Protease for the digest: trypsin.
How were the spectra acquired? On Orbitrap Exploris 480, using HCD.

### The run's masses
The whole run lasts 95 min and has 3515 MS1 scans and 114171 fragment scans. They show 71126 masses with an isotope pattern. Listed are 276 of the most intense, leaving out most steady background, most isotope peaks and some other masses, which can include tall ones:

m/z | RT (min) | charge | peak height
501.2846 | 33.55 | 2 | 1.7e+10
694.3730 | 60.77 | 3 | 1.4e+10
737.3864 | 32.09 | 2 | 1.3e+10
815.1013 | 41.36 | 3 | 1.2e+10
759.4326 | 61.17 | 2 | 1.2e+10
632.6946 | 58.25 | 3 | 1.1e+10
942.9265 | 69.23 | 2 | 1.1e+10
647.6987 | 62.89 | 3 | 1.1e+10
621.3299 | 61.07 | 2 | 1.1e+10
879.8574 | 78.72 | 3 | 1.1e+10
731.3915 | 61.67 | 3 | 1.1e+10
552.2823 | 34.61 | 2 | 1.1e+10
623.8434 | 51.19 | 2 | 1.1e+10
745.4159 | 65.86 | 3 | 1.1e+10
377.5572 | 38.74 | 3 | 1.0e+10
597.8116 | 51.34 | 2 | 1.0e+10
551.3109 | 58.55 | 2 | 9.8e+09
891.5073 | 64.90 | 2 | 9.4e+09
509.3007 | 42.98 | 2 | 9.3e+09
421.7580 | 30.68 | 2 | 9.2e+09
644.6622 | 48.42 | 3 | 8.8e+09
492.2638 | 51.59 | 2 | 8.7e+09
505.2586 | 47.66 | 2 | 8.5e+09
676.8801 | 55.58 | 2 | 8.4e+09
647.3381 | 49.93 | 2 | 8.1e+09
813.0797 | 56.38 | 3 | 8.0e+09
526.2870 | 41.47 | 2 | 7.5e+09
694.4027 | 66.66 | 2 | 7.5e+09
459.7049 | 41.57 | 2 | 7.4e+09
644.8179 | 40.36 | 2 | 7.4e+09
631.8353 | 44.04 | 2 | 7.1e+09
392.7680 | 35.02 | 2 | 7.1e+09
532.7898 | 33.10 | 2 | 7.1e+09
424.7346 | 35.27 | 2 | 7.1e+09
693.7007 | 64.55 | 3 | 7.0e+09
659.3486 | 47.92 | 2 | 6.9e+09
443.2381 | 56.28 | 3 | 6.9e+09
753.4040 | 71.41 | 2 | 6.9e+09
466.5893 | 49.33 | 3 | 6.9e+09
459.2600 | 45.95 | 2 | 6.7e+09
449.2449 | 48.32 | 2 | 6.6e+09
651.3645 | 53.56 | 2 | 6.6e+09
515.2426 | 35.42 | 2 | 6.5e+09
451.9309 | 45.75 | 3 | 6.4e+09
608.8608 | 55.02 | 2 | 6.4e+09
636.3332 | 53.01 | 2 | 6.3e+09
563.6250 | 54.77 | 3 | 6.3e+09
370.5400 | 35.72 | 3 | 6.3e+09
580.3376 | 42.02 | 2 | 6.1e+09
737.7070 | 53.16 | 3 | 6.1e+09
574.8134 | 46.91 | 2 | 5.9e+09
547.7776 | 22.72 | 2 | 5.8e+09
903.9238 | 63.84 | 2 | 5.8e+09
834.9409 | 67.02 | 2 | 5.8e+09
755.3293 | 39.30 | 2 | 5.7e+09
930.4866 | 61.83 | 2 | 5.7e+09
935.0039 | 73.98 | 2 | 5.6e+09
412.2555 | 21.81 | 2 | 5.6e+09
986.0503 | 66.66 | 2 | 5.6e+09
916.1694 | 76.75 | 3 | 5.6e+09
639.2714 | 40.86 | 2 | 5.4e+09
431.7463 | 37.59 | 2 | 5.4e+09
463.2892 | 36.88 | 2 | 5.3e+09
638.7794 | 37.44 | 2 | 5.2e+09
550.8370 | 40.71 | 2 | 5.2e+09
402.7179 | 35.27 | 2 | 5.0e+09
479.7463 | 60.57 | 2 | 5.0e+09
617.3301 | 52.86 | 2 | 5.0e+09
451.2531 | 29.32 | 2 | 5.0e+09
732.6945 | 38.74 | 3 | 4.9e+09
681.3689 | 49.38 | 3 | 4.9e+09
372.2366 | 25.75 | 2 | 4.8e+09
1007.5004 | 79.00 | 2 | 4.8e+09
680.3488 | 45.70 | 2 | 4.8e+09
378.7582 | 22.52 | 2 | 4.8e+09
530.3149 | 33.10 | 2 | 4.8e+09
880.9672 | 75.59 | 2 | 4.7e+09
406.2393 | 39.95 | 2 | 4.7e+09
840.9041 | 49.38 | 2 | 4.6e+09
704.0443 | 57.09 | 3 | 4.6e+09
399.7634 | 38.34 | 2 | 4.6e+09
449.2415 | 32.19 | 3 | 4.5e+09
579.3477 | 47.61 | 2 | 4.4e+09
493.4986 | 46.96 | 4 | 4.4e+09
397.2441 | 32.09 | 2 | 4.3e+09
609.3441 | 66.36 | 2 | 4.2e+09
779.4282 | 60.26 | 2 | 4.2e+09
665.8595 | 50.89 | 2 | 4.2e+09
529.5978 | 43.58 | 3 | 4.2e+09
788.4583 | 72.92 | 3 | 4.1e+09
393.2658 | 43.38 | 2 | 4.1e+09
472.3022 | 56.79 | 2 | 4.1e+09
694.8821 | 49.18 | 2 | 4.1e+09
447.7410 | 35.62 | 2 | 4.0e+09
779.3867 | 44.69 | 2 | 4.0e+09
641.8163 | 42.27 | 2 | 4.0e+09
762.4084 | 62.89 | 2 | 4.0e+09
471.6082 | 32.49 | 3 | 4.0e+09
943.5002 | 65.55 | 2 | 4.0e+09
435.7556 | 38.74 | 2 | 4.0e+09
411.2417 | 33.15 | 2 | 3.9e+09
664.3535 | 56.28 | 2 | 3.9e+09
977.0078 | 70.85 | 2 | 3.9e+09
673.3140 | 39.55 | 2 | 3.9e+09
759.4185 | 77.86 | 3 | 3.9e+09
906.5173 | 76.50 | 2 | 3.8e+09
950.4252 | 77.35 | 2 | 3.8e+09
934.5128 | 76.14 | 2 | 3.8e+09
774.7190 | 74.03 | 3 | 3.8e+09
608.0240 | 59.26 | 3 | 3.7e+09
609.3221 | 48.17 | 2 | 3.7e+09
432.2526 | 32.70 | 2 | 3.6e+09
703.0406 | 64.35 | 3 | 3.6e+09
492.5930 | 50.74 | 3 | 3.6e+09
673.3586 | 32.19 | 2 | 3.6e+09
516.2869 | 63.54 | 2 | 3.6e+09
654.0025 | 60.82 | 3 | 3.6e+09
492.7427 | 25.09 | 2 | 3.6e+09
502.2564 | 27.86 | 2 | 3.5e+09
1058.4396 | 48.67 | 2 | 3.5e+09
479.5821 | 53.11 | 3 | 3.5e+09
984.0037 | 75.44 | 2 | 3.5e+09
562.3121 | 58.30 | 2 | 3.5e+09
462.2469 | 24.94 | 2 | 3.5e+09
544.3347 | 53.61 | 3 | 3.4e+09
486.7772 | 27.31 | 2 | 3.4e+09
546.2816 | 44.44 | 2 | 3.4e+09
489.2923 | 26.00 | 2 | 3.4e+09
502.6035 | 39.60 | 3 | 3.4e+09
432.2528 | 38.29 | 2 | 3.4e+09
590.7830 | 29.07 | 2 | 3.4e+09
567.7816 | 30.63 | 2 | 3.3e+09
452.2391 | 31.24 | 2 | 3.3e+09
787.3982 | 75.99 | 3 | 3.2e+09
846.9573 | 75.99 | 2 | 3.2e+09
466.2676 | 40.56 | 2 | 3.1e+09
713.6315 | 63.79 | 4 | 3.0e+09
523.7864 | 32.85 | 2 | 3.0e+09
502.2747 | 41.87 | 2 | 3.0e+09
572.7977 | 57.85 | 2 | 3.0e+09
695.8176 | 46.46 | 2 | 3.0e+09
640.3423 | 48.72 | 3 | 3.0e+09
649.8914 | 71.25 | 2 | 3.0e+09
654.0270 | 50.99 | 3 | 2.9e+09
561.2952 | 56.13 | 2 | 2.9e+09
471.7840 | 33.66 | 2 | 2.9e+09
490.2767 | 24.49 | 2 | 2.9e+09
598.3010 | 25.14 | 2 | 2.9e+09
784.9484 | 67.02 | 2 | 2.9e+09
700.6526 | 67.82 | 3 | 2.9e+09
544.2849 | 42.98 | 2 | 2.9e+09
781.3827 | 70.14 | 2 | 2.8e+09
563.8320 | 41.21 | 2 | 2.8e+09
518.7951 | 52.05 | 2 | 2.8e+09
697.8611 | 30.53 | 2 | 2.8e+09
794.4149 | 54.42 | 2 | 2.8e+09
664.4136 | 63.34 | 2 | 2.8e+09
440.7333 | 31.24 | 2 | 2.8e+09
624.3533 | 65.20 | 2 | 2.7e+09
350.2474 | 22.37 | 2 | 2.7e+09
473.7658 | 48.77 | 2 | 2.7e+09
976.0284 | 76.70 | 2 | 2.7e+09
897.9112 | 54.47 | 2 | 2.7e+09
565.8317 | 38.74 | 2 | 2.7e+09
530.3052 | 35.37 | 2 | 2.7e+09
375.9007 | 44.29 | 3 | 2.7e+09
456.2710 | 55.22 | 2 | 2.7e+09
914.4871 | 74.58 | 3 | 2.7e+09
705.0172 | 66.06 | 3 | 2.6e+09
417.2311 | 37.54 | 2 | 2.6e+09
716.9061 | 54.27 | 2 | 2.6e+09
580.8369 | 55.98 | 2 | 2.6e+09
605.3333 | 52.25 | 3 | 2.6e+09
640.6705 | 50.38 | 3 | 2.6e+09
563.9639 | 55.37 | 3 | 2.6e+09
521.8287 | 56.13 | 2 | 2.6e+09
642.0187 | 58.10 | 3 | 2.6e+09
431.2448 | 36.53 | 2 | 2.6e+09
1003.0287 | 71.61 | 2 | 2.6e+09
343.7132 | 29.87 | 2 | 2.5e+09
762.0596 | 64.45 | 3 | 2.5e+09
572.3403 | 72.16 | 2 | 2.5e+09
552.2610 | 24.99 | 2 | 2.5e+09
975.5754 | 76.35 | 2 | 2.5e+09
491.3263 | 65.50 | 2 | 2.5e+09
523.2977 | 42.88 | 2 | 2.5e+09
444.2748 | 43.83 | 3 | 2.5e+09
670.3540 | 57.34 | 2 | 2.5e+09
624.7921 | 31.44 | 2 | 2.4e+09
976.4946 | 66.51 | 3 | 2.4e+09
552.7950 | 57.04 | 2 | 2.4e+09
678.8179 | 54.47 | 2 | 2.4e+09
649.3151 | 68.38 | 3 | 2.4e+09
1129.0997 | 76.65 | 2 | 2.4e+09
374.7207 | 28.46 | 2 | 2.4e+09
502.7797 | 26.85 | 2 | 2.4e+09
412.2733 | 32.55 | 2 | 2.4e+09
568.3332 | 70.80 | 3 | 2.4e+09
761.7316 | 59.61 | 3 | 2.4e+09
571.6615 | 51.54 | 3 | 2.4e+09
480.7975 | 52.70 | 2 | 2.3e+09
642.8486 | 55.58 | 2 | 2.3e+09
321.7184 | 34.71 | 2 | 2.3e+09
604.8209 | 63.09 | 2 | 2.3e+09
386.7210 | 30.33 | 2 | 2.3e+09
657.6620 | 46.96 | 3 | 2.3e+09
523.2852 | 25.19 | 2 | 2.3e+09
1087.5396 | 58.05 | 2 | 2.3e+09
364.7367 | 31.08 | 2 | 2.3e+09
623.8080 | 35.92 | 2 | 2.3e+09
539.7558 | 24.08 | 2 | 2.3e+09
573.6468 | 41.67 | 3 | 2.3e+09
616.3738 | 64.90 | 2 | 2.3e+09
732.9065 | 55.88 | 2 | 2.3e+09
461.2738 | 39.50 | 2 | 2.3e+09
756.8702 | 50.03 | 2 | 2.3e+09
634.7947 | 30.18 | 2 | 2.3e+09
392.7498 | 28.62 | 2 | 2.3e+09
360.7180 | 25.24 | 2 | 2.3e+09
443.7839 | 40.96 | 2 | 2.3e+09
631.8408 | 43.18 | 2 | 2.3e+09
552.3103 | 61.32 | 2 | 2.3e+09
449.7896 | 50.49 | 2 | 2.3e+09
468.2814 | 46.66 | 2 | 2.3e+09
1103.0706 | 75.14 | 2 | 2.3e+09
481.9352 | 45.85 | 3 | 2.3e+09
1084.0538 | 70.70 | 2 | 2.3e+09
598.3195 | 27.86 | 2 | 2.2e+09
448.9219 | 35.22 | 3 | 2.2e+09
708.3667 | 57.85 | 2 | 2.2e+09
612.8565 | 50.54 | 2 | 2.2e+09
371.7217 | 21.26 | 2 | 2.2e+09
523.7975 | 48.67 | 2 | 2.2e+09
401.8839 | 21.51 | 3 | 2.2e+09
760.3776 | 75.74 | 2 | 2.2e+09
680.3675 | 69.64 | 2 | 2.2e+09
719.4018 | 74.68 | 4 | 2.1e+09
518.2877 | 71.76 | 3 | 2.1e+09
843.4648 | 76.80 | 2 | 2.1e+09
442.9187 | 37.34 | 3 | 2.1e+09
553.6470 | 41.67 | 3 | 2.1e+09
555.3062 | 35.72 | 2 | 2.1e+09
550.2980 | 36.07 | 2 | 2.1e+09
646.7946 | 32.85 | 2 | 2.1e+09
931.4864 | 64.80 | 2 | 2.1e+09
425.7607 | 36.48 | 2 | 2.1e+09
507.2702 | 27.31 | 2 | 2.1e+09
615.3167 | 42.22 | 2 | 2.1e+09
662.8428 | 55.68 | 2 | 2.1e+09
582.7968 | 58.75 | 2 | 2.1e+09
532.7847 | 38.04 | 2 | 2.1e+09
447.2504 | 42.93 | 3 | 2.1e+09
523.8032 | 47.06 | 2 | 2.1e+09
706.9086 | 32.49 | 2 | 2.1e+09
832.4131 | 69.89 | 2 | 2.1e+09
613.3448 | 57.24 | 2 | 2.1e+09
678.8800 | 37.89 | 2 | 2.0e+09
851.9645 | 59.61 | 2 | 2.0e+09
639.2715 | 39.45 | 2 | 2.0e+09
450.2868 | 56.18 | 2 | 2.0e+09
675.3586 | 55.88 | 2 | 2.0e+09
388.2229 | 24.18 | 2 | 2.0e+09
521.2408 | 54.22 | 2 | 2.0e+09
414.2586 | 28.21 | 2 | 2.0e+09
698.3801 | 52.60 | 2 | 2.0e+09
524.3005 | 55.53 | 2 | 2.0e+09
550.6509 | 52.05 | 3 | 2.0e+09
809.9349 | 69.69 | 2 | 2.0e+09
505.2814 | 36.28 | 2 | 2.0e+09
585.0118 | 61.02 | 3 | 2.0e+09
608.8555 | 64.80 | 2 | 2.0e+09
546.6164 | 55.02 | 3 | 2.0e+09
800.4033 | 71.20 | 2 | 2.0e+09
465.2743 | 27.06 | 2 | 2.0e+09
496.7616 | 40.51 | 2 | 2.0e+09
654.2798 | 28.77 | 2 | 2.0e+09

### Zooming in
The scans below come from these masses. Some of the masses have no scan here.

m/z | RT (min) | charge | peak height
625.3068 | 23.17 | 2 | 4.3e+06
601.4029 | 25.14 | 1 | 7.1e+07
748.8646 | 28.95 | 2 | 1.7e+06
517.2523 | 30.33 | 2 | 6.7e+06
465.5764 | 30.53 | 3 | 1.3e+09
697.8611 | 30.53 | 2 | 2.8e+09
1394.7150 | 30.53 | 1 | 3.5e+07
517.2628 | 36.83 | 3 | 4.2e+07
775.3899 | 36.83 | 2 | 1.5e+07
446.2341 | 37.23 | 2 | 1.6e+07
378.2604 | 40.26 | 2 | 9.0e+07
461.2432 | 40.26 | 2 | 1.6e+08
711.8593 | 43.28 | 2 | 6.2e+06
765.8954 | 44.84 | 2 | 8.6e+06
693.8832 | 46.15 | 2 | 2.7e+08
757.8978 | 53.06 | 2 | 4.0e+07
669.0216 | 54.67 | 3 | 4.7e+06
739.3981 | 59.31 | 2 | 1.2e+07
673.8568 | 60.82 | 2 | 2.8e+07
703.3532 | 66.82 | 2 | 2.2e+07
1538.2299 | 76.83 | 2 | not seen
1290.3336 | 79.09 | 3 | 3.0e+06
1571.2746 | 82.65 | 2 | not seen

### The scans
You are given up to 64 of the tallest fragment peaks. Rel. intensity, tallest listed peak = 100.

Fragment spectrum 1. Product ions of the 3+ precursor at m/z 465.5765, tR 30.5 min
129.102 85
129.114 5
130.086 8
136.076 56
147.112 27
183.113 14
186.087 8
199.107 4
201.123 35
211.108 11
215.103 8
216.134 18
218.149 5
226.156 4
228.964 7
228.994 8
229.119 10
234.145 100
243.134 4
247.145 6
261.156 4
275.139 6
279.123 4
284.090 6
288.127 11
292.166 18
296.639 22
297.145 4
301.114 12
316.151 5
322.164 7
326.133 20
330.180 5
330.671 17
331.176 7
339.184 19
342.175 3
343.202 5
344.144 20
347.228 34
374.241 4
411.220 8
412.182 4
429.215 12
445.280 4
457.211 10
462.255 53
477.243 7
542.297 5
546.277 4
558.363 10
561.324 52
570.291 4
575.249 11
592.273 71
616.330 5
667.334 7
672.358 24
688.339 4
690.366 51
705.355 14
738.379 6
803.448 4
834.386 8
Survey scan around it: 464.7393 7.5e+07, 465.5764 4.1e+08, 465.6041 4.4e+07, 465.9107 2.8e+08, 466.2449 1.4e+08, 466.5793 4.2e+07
Explained peaks: 147.112 y1 | 234.145 y2 | 347.228 y3 | 462.255 y4 | 561.324 y5 | 690.366 y6 | 803.448 y7 | 616.330 y11²⁺ | 411.220 y11³⁺ | 292.166 b2 | 477.243 b4 | 592.273 b5 | 296.639 b5²⁺ | 705.355 b6 | 129.102 y1-H2O | 130.086 y1-NH3 | 216.134 y2-H2O | 672.358 y6-H2O | 275.139 b2-NH3 | 331.176 b3-H2O | 575.249 b5-NH3 | 288.127 b5-NH3²⁺ | 183.113 int. IS-H2O | 186.087 int. GQ | 201.123 int. IS | 215.103 int. VD | 229.119 int. DL | 243.134 int. LE | 301.114 int. GQD | 316.151 int. DIS | 326.133 int. EVD-H2O | 344.144 int. EVD | 136.076 Y immonium
Putative peptide: YKGQDLEVDISK (very high)

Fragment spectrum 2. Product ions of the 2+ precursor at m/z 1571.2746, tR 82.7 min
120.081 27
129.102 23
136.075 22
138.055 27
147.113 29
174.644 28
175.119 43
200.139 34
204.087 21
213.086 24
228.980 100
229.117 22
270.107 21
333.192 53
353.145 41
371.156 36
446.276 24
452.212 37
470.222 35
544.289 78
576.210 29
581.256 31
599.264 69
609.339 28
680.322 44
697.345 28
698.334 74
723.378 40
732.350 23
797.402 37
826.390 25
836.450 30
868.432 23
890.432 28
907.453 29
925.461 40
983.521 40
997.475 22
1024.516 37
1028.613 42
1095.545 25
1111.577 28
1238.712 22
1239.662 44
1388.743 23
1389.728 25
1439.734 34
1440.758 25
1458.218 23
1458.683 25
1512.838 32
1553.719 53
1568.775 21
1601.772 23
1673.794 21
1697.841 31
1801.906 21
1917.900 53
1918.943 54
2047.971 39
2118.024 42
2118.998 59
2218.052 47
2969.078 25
Explained peaks: 147.113 y1 | 333.192 y2 | 446.276 y3 | 609.339 y4 | 723.378 y5 | 836.450 y6 | 983.521 y7 | 1111.577 y8 | 1239.662 y9 | 1439.734 y11 | 1568.775 y12 | 1697.841 y13 | 1917.900 y15 | 2118.024 y17 | 697.345 b7 | 826.390 b8 | 925.461 b9 | 1024.516 b10 | 1095.545 b11 | 129.102 y1-H2O | 581.256 b6-NH3 | 680.322 b7-NH3 | 907.453 b9-H2O | 200.139 a2 | 270.107 int. PDG | 371.156 int. PDGT | 470.222 int. PDGTV | 599.264 int. PDGTVE | 120.081 F immonium | 136.075 Y immonium
Putative peptide: NLPDGTVEVVAEGYEESIQQFLNYLWK (very high)

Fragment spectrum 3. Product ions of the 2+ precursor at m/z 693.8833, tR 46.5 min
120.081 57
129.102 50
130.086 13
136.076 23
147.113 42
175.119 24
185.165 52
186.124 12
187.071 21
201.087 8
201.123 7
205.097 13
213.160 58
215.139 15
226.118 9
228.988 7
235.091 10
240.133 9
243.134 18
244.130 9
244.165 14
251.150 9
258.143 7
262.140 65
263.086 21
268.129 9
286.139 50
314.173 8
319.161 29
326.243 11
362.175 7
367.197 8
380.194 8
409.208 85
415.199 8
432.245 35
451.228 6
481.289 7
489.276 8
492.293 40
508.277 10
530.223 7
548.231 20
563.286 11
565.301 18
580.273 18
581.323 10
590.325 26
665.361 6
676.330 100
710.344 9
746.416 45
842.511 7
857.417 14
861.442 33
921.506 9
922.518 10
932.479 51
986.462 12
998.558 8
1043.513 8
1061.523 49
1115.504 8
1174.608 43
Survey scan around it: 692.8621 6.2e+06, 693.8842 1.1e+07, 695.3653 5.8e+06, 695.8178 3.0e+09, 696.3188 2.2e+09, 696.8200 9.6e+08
Explained peaks: 175.119 y1 | 489.276 y5 | 590.325 y6 | 746.416 y8 | 861.442 y9 | 932.479 y10 | 1061.523 y11 | 1174.608 y12 | 213.160 b2 | 326.243 b3 | 1043.513 y11-H2O | 185.165 a2 | 226.118 int. GVS-H2O | 240.133 int. GVT-H2O | 244.130 int. GVS | 258.143 int. GVT | 314.173 int. IEA
Putative peptide: LVIEADGVTAGVSR (very high)

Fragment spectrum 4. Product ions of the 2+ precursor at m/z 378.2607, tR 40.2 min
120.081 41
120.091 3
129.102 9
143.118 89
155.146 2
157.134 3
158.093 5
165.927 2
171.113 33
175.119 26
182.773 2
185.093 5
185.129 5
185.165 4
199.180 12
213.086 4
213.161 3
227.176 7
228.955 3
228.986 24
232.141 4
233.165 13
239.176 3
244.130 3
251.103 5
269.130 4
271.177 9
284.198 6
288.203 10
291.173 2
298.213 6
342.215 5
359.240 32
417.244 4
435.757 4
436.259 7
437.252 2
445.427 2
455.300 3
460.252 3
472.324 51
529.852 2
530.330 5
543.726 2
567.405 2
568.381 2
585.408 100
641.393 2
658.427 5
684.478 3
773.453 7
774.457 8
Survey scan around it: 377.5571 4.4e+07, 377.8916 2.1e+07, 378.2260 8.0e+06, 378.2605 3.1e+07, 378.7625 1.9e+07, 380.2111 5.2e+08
Explained peaks: 175.119 y1 | 288.203 y2 | 359.240 y3 | 472.324 y4 | 585.408 y5 | 684.478 y6 | 171.113 b2 | 284.198 b3 | 158.093 y1-NH3 | 271.177 y2-NH3 | 342.215 y3-NH3 | 455.300 y4-NH3 | 568.381 y5-NH3 | 143.118 a2 | 157.134 int. LA-CO | 185.129 int. LA | 185.165 int. VL-CO | 199.180 int. LL-CO | 213.161 int. VL | 227.176 int. LL | 298.213 int. LLA
Putative peptide: AVLLAIR (very high)
Likely co-fragmented peptide: FLPDKIEIR, charge 3, m/z 377.56; its peaks: 417.244 y3 | 530.330 y4 | 658.427 y5 | 773.453 y6

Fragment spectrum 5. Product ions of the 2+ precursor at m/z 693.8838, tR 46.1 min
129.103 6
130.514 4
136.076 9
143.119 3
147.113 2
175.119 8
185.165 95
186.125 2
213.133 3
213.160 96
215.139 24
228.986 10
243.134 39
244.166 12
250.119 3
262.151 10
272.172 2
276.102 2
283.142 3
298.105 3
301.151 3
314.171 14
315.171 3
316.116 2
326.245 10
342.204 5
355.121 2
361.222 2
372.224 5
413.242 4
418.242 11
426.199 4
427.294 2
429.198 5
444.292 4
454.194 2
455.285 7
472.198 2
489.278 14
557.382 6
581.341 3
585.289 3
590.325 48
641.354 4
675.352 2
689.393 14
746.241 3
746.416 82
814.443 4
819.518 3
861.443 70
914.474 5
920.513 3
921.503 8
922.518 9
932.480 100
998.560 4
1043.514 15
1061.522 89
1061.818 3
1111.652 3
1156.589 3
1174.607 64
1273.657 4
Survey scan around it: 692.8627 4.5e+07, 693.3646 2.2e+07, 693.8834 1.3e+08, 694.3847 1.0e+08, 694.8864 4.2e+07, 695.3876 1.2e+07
The same precursor as scan 3 and at about the same time. Shared peaks include scan 3's y1, y5, y6, y8, y9, y10, y11 and y12.
Explained peaks: 175.119 y1 | 262.151 y2 | 361.222 y3 | 418.242 y4 | 489.278 y5 | 590.325 y6 | 689.393 y7 | 746.416 y8 | 861.443 y9 | 932.480 y10 | 1061.522 y11 | 1174.607 y12 | 213.160 b2 | 326.245 b3 | 455.285 b4 | 641.354 b6 | 914.474 y10-H2O | 1043.514 y11-H2O | 1156.589 y12-H2O | 185.165 a2 | 427.294 a4 | 215.139 int. IE-CO | 243.134 int. IE | 298.105 int. EAD-H2O | 314.171 int. IEA | 316.116 int. EAD | 342.204 int. VIE | 413.242 int. VIEA | 429.198 int. IEAD
Putative peptide: LVIEADGVTAGVSR (very high)

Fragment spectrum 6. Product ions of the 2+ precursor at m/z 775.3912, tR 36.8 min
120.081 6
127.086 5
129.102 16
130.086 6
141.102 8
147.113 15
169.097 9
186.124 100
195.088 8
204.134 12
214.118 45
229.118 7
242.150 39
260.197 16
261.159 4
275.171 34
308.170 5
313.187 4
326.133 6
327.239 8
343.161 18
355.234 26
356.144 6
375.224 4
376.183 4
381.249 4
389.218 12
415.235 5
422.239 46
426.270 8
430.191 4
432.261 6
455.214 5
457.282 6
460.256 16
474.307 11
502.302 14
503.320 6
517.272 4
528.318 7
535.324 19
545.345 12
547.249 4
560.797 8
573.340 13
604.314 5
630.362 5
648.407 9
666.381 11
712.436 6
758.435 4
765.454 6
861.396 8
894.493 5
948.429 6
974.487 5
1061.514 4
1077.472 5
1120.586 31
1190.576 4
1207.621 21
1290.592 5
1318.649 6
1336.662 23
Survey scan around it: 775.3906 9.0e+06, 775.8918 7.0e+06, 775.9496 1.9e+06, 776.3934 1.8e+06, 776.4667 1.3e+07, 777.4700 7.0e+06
Explained peaks: 147.113 y1 | 260.197 y2 | 375.224 y3 | 503.320 y4 | 666.381 y5 | 765.454 y6 | 894.493 y7 | 1120.586 y9 | 560.797 y9²⁺ | 1207.621 y10 | 604.314 y10²⁺ | 1336.662 y11 | 214.118 b2 | 343.161 b3 | 430.191 b4 | 1290.592 b11 | 129.102 y1-H2O | 130.086 y1-NH3 | 1318.649 y11-H2O | 326.133 b3-NH3 | 186.124 a2 | 229.118 int. VE | 356.144 int. PEE | 455.214 int. PEEV
Putative peptide: NVESPEEVYKDIK (very high)

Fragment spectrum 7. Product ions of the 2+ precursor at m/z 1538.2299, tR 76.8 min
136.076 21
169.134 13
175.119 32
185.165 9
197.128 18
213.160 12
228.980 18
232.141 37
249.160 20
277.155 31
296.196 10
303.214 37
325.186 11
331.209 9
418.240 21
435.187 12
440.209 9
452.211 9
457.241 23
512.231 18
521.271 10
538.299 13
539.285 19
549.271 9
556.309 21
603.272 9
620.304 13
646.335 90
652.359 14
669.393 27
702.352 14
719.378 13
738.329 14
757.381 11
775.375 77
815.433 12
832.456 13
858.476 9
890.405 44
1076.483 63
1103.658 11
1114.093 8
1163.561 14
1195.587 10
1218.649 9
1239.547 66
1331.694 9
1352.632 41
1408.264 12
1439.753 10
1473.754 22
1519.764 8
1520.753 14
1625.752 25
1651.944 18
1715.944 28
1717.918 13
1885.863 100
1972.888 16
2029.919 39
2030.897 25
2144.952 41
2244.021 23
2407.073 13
Explained peaks: 175.119 y1 | 232.141 y2 | 331.209 y3 | 418.240 y4 | 646.335 y6 | 775.375 y7 | 890.405 y8 | 1076.483 y9 | 1239.547 y10 | 1352.632 y11 | 1625.752 y13 | 1885.863 y15 | 1972.888 y16 | 2029.919 y17 | 2144.952 y18 | 2244.021 y19 | 2407.073 y20 | 213.160 b2 | 556.309 b6 | 669.393 b7 | 832.456 b8 | 538.299 b6-H2O | 539.285 b6-NH3 | 815.433 b8-NH3 | 185.165 a2 | 249.160 int. LY-CO | 277.155 int. LY | 435.187 int. YVDG | 136.076 Y immonium
Putative peptide: IVAGTNLYVDGSPYSWLYWDEPMSVGR (very high)

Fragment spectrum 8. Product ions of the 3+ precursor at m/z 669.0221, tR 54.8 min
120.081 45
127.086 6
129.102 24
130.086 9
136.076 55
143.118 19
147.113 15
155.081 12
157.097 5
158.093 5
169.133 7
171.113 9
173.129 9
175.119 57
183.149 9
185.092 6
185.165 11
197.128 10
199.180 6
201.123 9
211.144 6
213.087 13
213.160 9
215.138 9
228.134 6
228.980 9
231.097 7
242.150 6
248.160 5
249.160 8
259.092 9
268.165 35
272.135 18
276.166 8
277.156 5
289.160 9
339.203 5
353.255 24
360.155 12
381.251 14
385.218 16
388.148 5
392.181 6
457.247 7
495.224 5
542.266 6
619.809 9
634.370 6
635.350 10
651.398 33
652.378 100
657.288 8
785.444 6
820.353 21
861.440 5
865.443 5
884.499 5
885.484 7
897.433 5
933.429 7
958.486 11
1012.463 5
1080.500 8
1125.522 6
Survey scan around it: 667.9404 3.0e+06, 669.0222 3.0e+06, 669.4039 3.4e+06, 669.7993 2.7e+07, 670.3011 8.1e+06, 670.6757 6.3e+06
Explained peaks: 147.113 y1 | 861.440 y8 | 958.486 y9 | 785.444 b7 | 884.499 b8 | 129.102 y1-H2O | 130.086 y1-NH3 | 136.076 Y immonium
Putative peptide: KN[+0.9840]VVLETVYPSLVDNADK (low)

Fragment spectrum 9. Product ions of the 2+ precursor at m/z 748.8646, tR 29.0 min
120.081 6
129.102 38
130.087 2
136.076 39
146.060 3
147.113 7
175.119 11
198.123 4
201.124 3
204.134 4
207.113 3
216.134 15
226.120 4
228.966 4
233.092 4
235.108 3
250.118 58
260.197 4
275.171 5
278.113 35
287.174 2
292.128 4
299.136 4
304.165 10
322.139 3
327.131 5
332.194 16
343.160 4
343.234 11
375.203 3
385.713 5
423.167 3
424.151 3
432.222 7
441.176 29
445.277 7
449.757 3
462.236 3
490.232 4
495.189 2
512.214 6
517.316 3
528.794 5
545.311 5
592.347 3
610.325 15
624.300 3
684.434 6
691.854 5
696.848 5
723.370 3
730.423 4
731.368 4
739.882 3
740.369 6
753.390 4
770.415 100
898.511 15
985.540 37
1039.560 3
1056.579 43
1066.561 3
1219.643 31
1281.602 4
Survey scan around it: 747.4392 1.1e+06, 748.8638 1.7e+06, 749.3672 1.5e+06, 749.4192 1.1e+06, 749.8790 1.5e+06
Explained peaks: 147.113 y1 | 624.300 y5 | 723.370 y6 | 1281.602 y11 | 216.134 b2 | 129.102 y1-H2O | 130.087 y1-NH3 | 198.123 b2-H2O | 322.139 b6-H2O²⁺ | 120.081 F immonium
Putative peptide: SKDSQDIVNFSEK (high)

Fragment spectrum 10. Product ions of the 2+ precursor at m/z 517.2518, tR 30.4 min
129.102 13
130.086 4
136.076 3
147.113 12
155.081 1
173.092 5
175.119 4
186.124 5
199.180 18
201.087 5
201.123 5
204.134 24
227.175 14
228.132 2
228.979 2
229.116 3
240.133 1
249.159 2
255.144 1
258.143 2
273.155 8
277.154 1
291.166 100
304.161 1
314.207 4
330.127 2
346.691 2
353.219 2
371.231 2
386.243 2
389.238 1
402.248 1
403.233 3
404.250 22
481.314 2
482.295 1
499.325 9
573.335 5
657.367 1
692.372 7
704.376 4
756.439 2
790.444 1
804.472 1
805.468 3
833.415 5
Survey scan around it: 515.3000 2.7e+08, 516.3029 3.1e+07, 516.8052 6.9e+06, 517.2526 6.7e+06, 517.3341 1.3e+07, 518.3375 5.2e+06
Explained peaks: 175.119 y1 | 304.161 y2 | 403.233 y3 | 573.335 y5 | 704.376 y6 | 833.415 y7 | 201.087 b2 | 330.127 b3 | 173.092 a2
Putative peptide: AEEMGLVER (high)

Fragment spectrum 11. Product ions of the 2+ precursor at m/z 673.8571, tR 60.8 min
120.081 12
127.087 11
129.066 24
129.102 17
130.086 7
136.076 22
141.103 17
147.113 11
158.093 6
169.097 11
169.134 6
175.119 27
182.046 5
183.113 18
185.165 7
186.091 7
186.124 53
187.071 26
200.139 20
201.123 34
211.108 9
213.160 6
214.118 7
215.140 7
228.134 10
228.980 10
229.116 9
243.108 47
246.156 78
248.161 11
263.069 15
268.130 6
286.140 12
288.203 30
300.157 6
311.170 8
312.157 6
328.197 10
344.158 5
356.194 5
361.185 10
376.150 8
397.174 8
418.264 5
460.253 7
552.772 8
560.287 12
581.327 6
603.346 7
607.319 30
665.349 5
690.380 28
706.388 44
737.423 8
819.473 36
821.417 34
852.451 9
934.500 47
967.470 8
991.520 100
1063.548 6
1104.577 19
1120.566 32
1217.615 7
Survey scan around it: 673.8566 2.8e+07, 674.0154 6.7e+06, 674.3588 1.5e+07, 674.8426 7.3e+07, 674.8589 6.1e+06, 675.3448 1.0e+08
Explained peaks: 175.119 y1 | 246.156 y2 | 361.185 y3 | 460.253 y4 | 607.319 y5 | 706.388 y6 | 819.473 y7 | 934.500 y8 | 991.520 y9 | 129.066 b2 | 243.108 b3 | 356.194 b4 | 158.093 y1-NH3 | 344.158 y3-NH3 | 328.197 a4 | 665.349 parent-NH3²⁺ | 185.165 int. IV-CO | 187.071 int. DA | 200.139 int. NL-CO | 213.160 int. IV | 228.134 int. NL | 286.140 int. LGD | 120.081 F immonium
Putative peptide: GANLGDIVFVDAR (very high)

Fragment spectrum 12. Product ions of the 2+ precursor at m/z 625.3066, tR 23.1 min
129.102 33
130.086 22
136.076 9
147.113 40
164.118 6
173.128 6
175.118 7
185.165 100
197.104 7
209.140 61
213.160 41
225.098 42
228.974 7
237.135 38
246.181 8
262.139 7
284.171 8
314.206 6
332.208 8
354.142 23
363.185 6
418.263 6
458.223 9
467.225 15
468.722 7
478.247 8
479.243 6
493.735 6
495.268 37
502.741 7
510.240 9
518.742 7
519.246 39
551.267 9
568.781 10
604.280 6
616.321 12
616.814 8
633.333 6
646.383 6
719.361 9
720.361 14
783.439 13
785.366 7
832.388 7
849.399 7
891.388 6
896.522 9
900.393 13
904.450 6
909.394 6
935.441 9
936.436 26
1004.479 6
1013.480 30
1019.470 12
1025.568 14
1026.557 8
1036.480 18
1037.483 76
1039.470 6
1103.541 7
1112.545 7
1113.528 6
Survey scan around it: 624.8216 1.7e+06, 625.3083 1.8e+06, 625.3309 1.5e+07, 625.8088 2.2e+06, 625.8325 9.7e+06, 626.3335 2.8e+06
Explained peaks: 147.113 y1 | 262.139 y2 | 363.185 y3 | 551.267 y5 | 785.366 y7 | 900.393 y8 | 1013.480 y9 | 1112.545 y10 | 237.135 b2 | 129.102 y1-H2O | 130.086 y1-NH3 | 332.208 b3-H2O | 209.140 a2 | 136.076 Y immonium
Putative peptide: HVIDAYSTTDK (very high)

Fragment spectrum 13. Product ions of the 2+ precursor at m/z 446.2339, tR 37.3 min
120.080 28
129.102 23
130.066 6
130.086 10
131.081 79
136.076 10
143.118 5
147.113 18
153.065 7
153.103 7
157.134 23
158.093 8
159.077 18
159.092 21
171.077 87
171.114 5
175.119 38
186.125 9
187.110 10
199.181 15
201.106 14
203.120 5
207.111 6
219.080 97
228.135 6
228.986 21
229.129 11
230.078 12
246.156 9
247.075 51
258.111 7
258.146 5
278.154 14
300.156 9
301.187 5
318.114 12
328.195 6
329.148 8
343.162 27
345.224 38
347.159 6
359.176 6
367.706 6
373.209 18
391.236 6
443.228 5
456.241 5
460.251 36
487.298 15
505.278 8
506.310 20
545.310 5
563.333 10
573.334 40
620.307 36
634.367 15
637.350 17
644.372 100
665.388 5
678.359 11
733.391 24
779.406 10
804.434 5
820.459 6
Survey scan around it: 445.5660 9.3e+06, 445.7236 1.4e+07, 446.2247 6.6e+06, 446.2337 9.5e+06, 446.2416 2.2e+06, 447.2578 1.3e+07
Explained peaks: 147.113 y1 | 278.154 y2 | 391.236 y3 | 505.278 y4 | 620.307 y5 | 733.391 y6 | 804.434 y7 | 159.077 b2 | 129.102 y1-H2O | 130.086 y1-NH3 | 131.081 a2
Putative peptide: SAIDNLMK (very high)

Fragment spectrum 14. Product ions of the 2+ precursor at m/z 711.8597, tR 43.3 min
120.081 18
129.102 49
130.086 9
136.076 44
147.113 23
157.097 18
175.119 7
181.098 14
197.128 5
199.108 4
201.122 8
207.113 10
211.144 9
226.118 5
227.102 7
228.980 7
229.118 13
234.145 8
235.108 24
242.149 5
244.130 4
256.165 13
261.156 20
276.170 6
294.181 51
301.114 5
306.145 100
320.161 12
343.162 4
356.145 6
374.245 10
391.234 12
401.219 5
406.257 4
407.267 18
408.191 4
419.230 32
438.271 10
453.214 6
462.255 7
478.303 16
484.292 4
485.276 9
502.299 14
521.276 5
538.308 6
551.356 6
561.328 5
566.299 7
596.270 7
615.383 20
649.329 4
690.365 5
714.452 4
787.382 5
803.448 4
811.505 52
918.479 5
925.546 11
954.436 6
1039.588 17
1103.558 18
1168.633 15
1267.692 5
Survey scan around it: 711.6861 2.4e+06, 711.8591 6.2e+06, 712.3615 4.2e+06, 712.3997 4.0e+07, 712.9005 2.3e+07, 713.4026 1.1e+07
Relative to scan 1, this peptide measures about 28.00 Da heavier. Recurring here: that scan's y1, y2, y4, y5, y6 and y7. Moved by the same mass: that scan's b2 to 320.161.
Explained peaks: 147.113 y1 | 234.145 y2 | 462.255 y4 | 561.328 y5 | 690.365 y6 | 803.448 y7 | 918.479 y8 | 1103.558 y10 | 320.161 b2 | 129.102 y1-H2O | 130.086 y1-NH3 | 136.076 Y immonium
Putative peptide: YK[+27.9949]GQDLEVDISK (moderate)

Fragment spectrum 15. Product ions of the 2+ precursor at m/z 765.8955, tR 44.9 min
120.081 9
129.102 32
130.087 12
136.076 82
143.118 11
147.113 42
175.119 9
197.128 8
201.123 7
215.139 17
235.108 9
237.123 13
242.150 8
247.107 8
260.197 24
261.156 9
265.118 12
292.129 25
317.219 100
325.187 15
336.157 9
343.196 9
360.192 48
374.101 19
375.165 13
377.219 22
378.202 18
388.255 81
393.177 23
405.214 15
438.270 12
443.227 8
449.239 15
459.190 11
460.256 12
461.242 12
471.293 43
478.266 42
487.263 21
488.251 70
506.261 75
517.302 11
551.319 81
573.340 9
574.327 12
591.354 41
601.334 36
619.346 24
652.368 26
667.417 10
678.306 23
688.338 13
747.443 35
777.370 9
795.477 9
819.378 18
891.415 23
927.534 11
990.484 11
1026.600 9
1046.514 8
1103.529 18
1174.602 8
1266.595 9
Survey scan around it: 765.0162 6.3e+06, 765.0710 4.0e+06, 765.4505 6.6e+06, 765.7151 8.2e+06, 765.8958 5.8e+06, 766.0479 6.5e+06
Explained peaks: 147.113 y1 | 261.156 y2 | 471.293 y4 | 927.534 y8 | 1026.600 y9 | 129.102 y1-H2O | 130.087 y1-NH3 | 619.346 y11-NH3²⁺ | 374.101 b3-H2O
Putative peptide: EM[+15.9949]DIVTNQIPLNK (high)

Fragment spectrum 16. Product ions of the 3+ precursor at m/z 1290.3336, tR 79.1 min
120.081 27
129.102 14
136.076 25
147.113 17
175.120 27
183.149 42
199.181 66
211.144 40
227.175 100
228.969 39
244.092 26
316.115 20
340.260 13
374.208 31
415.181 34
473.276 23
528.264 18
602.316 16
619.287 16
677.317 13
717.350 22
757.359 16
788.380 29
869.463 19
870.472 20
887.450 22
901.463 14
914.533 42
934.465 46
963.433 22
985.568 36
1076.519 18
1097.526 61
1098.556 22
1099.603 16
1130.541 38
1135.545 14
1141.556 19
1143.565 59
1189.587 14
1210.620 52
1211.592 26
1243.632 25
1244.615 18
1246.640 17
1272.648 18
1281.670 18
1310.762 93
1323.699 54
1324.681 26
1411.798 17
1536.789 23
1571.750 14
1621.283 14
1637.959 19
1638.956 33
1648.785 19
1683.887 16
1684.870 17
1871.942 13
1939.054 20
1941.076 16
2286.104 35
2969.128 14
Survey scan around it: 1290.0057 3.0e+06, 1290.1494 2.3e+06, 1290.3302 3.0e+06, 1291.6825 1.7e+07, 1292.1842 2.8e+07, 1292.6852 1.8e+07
Explained peaks: 147.113 y1 | 934.465 y8 | 1097.526 y9 | 1210.620 y10 | 1323.699 y11 | 1536.789 y13 | 1683.887 y14 | 1871.942 y16 | 2286.104 y20 | 1143.565 y20²⁺ | 227.175 b2 | 340.260 b3 | 129.102 y1-H2O | 199.181 a2 | 316.115 int. EDA | 374.208 int. PIY | 415.181 int. VEDA | 473.276 int. PIYV | 602.316 int. PIYVE | 717.350 int. PIYVED | 120.081 F immonium | 136.076 Y immonium
Putative peptide: LLLPIYVEDAVNEIPDTTGMFNVIIYGNEMDKLK at M+1 (high)

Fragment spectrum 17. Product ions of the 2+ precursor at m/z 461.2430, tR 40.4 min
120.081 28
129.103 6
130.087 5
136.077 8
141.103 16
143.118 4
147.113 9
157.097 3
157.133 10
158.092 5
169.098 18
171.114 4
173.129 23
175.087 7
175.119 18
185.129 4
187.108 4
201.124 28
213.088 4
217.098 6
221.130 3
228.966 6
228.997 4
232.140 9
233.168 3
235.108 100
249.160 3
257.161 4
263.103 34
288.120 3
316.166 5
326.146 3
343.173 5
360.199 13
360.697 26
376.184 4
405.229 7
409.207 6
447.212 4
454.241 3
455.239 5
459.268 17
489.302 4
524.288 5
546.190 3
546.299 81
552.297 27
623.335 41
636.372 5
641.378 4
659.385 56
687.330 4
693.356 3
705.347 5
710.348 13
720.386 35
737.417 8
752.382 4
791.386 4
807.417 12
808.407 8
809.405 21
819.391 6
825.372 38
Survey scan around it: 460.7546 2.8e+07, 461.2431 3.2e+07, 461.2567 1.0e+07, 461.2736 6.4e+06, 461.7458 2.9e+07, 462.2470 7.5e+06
Explained peaks: 175.119 y1 | 232.140 y2 | 360.199 y3 | 459.268 y4 | 546.299 y5 | 659.385 y6 | 263.103 b2 | 376.184 b3 | 158.092 y1-NH3 | 343.173 y3-NH3 | 641.378 y6-H2O | 235.108 a2 | 169.098 int. SV-H2O | 173.129 int. LS-CO | 187.108 int. SV | 201.124 int. LS | 120.081 F immonium
Putative peptide: DFLSVQGR (very high)

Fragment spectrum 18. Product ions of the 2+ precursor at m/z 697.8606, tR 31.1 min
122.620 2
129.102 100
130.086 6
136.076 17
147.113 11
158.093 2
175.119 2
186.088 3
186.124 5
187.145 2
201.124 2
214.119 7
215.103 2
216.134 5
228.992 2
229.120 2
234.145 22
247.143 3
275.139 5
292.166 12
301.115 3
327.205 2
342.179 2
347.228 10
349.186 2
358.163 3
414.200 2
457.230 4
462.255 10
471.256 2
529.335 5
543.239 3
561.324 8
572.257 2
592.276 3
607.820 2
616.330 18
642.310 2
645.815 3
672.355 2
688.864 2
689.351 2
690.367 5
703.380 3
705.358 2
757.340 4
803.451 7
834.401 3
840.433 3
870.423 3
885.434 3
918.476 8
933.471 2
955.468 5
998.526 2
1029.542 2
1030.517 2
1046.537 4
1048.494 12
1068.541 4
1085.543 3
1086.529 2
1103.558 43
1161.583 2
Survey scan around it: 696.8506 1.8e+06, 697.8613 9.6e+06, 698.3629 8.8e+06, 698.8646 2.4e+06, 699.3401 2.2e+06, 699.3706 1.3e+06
Same neutral mass as scan 1, in a different charge state. The peaks in common include that scan's y1, y2, y3, y4, y5, y6, y7 and y11²⁺.
Explained peaks: 147.113 y1 | 234.145 y2 | 347.228 y3 | 462.255 y4 | 561.324 y5 | 690.367 y6 | 803.451 y7 | 918.476 y8 | 1046.537 y9 | 1103.558 y10 | 616.330 y11²⁺ | 292.166 b2 | 349.186 b3 | 592.276 b5 | 705.358 b6 | 834.401 b7 | 933.471 b8 | 1048.494 b9 | 1161.583 b10 | 129.102 y1-H2O | 130.086 y1-NH3 | 216.134 y2-H2O | 672.355 y6-H2O | 1085.543 y10-H2O | 1086.529 y10-NH3 | 607.820 y11-NH3²⁺ | 275.139 b2-NH3 | 688.864 parent-H2O²⁺ | 689.351 parent-NH3²⁺ | 158.093 int. GQ-CO | 186.088 int. GQ | 186.124 int. KG | 201.124 int. IS | 215.103 int. VD | 229.120 int. DL | 301.115 int. GQD | 358.163 int. DLE | 414.200 int. GQDL | 457.230 int. DLEV | 136.076 Y immonium
Putative peptide: YKGQDLEVDISK (very high)

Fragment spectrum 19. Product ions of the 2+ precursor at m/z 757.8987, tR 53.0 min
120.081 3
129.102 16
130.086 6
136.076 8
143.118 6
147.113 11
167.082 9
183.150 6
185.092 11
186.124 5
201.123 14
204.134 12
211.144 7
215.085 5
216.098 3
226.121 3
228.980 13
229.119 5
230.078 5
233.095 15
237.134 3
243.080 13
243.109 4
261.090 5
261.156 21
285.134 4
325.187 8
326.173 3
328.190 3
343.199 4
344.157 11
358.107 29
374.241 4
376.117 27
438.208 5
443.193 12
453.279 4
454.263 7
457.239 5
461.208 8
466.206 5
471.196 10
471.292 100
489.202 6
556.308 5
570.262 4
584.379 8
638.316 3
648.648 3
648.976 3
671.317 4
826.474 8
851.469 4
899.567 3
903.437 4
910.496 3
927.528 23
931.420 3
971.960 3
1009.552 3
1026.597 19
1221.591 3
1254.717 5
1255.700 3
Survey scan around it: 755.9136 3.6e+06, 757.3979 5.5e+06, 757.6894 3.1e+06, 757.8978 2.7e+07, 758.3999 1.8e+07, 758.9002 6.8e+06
Relative to scan 15, this peptide measures about 15.99 Da lighter. The peaks in common include scan 15's y1, y2, y4, y8 and y9.
Explained peaks: 147.113 y1 | 261.156 y2 | 374.241 y3 | 471.292 y4 | 584.379 y5 | 826.474 y7 | 927.528 y8 | 1026.597 y9 | 1254.717 y11 | 261.090 b2 | 376.117 b3 | 489.202 b4 | 931.420 b8 | 129.102 y1-H2O | 130.086 y1-NH3 | 453.279 y4-H2O | 454.263 y4-NH3 | 910.496 y8-NH3 | 243.080 b2-H2O | 358.107 b3-H2O | 471.196 b4-H2O | 570.262 b5-H2O | 233.095 a2 | 461.208 a4 | 183.150 int. IP-CO | 201.123 int. VT | 211.144 int. IP | 216.098 int. TN | 229.119 int. DI | 243.109 int. NQ | 325.187 int. PLN | 344.157 int. TNQ | 457.239 int. TNQI
Putative peptide: EMDIVTNQIPLNK (very high)

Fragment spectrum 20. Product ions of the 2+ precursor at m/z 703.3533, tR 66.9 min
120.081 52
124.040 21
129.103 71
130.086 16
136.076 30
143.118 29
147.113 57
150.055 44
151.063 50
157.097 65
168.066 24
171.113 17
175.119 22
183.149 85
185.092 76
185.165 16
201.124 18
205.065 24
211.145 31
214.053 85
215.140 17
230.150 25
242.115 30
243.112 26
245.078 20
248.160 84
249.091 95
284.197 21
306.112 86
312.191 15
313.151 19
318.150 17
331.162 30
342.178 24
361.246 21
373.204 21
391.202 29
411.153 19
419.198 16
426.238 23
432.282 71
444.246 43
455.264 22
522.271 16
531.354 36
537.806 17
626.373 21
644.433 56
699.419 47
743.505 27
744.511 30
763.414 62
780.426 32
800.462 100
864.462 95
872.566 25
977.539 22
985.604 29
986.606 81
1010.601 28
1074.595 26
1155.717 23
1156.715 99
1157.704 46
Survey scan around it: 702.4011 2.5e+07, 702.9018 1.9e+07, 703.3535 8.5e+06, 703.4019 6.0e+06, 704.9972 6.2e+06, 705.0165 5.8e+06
Explained peaks: 175.119 y1 | 522.271 y4 | 763.414 y7 | 864.462 y8 | 977.539 y9 | 1074.595 y10 | 537.806 y10²⁺ | 245.078 b2 | 699.419 y7-CH4SO | 373.204 y7-H2O²⁺ | 800.462 y8-CH4SO | 1010.601 y10-CH4SO | 411.153 b4-H2O
Putative peptide: EDSPITGALSLM[+15.9949]R (high)
Likely co-fragmented peptide: TM[+15.9949]GLNQVIVAITK, charge 2, m/z 702.40; its peaks: 147.113 y1 | 248.160 y2 | 249.091 b2 | 306.112 b3 | 361.246 y3 | 419.198 b4 | 432.282 y4 | 531.354 y5 | 644.433 y6 | 743.505 y7 | 985.604 y9 | 1155.717 y11

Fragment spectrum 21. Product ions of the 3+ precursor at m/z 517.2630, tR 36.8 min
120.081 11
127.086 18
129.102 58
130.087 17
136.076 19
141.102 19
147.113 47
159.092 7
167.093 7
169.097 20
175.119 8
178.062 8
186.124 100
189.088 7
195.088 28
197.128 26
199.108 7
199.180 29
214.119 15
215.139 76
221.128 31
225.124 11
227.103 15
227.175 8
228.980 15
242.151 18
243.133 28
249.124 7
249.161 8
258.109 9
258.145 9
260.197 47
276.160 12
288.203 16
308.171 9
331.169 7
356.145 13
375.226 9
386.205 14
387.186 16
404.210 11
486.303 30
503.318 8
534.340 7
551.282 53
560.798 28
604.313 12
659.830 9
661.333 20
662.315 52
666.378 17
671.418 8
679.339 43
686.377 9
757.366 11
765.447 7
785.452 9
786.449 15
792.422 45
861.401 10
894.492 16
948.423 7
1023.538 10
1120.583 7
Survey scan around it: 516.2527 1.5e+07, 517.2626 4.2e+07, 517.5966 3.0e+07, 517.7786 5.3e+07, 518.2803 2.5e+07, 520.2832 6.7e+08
Same neutral mass as scan 6, in a different charge state and at about the same time. Recurring here: that scan's y3, y4, y5, y6, y7, y9, y9²⁺ and y10²⁺.
Explained peaks: 147.113 y1 | 260.197 y2 | 375.226 y3 | 503.318 y4 | 666.378 y5 | 765.447 y6 | 894.492 y7 | 1023.538 y8 | 1120.583 y9 | 560.798 y9²⁺ | 604.313 y10²⁺ | 214.119 b2 | 129.102 y1-H2O | 130.087 y1-NH3 | 659.830 y11-H2O²⁺ | 186.124 a2 | 356.145 int. PEE | 136.076 Y immonium
Putative peptide: NVESPEEVYKDIK (very high)

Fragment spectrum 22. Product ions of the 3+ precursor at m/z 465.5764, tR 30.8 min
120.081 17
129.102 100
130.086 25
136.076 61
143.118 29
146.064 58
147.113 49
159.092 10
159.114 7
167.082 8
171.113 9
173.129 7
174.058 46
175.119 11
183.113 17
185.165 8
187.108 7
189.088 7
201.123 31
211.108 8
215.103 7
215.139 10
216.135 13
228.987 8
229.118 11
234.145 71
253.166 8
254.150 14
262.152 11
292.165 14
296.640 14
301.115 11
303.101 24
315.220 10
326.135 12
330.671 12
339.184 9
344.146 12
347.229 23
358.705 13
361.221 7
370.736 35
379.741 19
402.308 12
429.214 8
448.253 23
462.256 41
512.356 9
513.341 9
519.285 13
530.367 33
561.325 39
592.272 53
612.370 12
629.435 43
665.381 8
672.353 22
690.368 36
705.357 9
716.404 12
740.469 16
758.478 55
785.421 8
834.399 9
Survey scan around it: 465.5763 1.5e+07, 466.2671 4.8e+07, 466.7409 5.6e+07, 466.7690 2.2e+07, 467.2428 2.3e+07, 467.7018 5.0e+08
Same precursor as scan 1 and at about the same time. The peaks in common include scan 1's b5²⁺, b6, y1, y2, y3, y4, y5 and y6.
Explained peaks: 147.113 y1 | 234.145 y2 | 347.229 y3 | 462.256 y4 | 561.325 y5 | 690.368 y6 | 292.165 b2 | 592.272 b5 | 296.640 b5²⁺ | 705.357 b6 | 834.399 b7 | 129.102 y1-H2O | 130.086 y1-NH3 | 216.135 y2-H2O | 672.353 y6-H2O | 301.115 int. GQD | 326.135 int. EVD-H2O | 344.146 int. EVD | 136.076 Y immonium
Putative peptide: YKGQDLEVDISK (very high)

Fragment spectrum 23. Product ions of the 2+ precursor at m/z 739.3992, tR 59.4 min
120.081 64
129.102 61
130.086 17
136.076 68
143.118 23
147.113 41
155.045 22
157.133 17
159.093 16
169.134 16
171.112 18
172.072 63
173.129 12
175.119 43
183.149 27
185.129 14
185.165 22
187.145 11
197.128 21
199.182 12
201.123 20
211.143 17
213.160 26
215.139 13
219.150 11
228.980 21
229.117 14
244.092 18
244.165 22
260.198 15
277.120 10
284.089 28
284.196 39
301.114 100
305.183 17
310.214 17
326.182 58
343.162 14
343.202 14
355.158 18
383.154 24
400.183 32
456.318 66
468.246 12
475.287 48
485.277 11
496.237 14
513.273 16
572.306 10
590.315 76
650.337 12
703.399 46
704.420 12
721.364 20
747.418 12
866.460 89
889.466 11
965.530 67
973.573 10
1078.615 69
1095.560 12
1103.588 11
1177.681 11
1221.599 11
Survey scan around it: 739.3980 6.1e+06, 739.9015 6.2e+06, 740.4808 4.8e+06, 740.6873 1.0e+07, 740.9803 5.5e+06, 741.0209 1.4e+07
Explained peaks: 147.113 y1 | 305.183 y3 | 475.287 y5 | 590.315 y6 | 703.399 y7 | 866.460 y8 | 965.530 y9 | 1078.615 y10 | 1177.681 y11 | 172.072 b2 | 301.114 b3 | 400.183 b4 | 129.102 y1-H2O | 130.086 y1-NH3 | 572.306 y6-H2O | 155.045 b2-NH3 | 284.089 b3-NH3 | 383.154 b4-NH3 | 496.237 b5-NH3 | 143.118 int. GL-CO | 171.112 int. GL | 185.165 int. VL-CO | 201.123 int. EV-CO | 213.160 int. VL | 229.117 int. EV | 244.092 int. NE | 343.162 int. NEV | 136.076 Y immonium
Putative peptide: GNEVLVYLDGLGTK (very high)

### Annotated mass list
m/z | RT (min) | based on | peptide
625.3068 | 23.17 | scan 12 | HVIDAYSTTDK
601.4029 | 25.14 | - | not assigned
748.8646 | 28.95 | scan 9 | SKDSQDIVNFSEK
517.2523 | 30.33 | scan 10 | AEEMGLVER
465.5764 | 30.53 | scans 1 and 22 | YKGQDLEVDISK
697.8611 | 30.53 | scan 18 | YKGQDLEVDISK
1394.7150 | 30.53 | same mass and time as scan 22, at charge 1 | YKGQDLEVDISK
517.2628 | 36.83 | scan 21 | NVESPEEVYKDIK
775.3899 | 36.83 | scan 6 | NVESPEEVYKDIK
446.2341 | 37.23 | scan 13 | SAIDNLMK
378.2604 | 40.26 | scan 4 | AVLLAIR
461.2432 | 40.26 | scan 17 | DFLSVQGR
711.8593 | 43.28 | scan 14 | YK[+27.9949]GQDLEVDISK (uncertain)
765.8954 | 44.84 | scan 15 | EM[+15.9949]DIVTNQIPLNK
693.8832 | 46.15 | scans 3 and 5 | LVIEADGVTAGVSR
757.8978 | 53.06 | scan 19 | EMDIVTNQIPLNK
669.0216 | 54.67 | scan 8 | KN[+0.9840]VVLETVYPSLVDNADK (only a guess)
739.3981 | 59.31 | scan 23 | GNEVLVYLDGLGTK
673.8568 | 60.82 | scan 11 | GANLGDIVFVDAR
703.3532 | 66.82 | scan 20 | EDSPITGALSLM[+15.9949]R
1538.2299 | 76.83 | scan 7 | IVAGTNLYVDGSPYSWLYWDEPMSVGR
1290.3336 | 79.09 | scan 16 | LLLPIYVEDAVNEIPDTTGMFNVIIYGNEMDKLK at M+1
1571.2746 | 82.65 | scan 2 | NLPDGTVEVVAEGYEESIQQFLNYLWK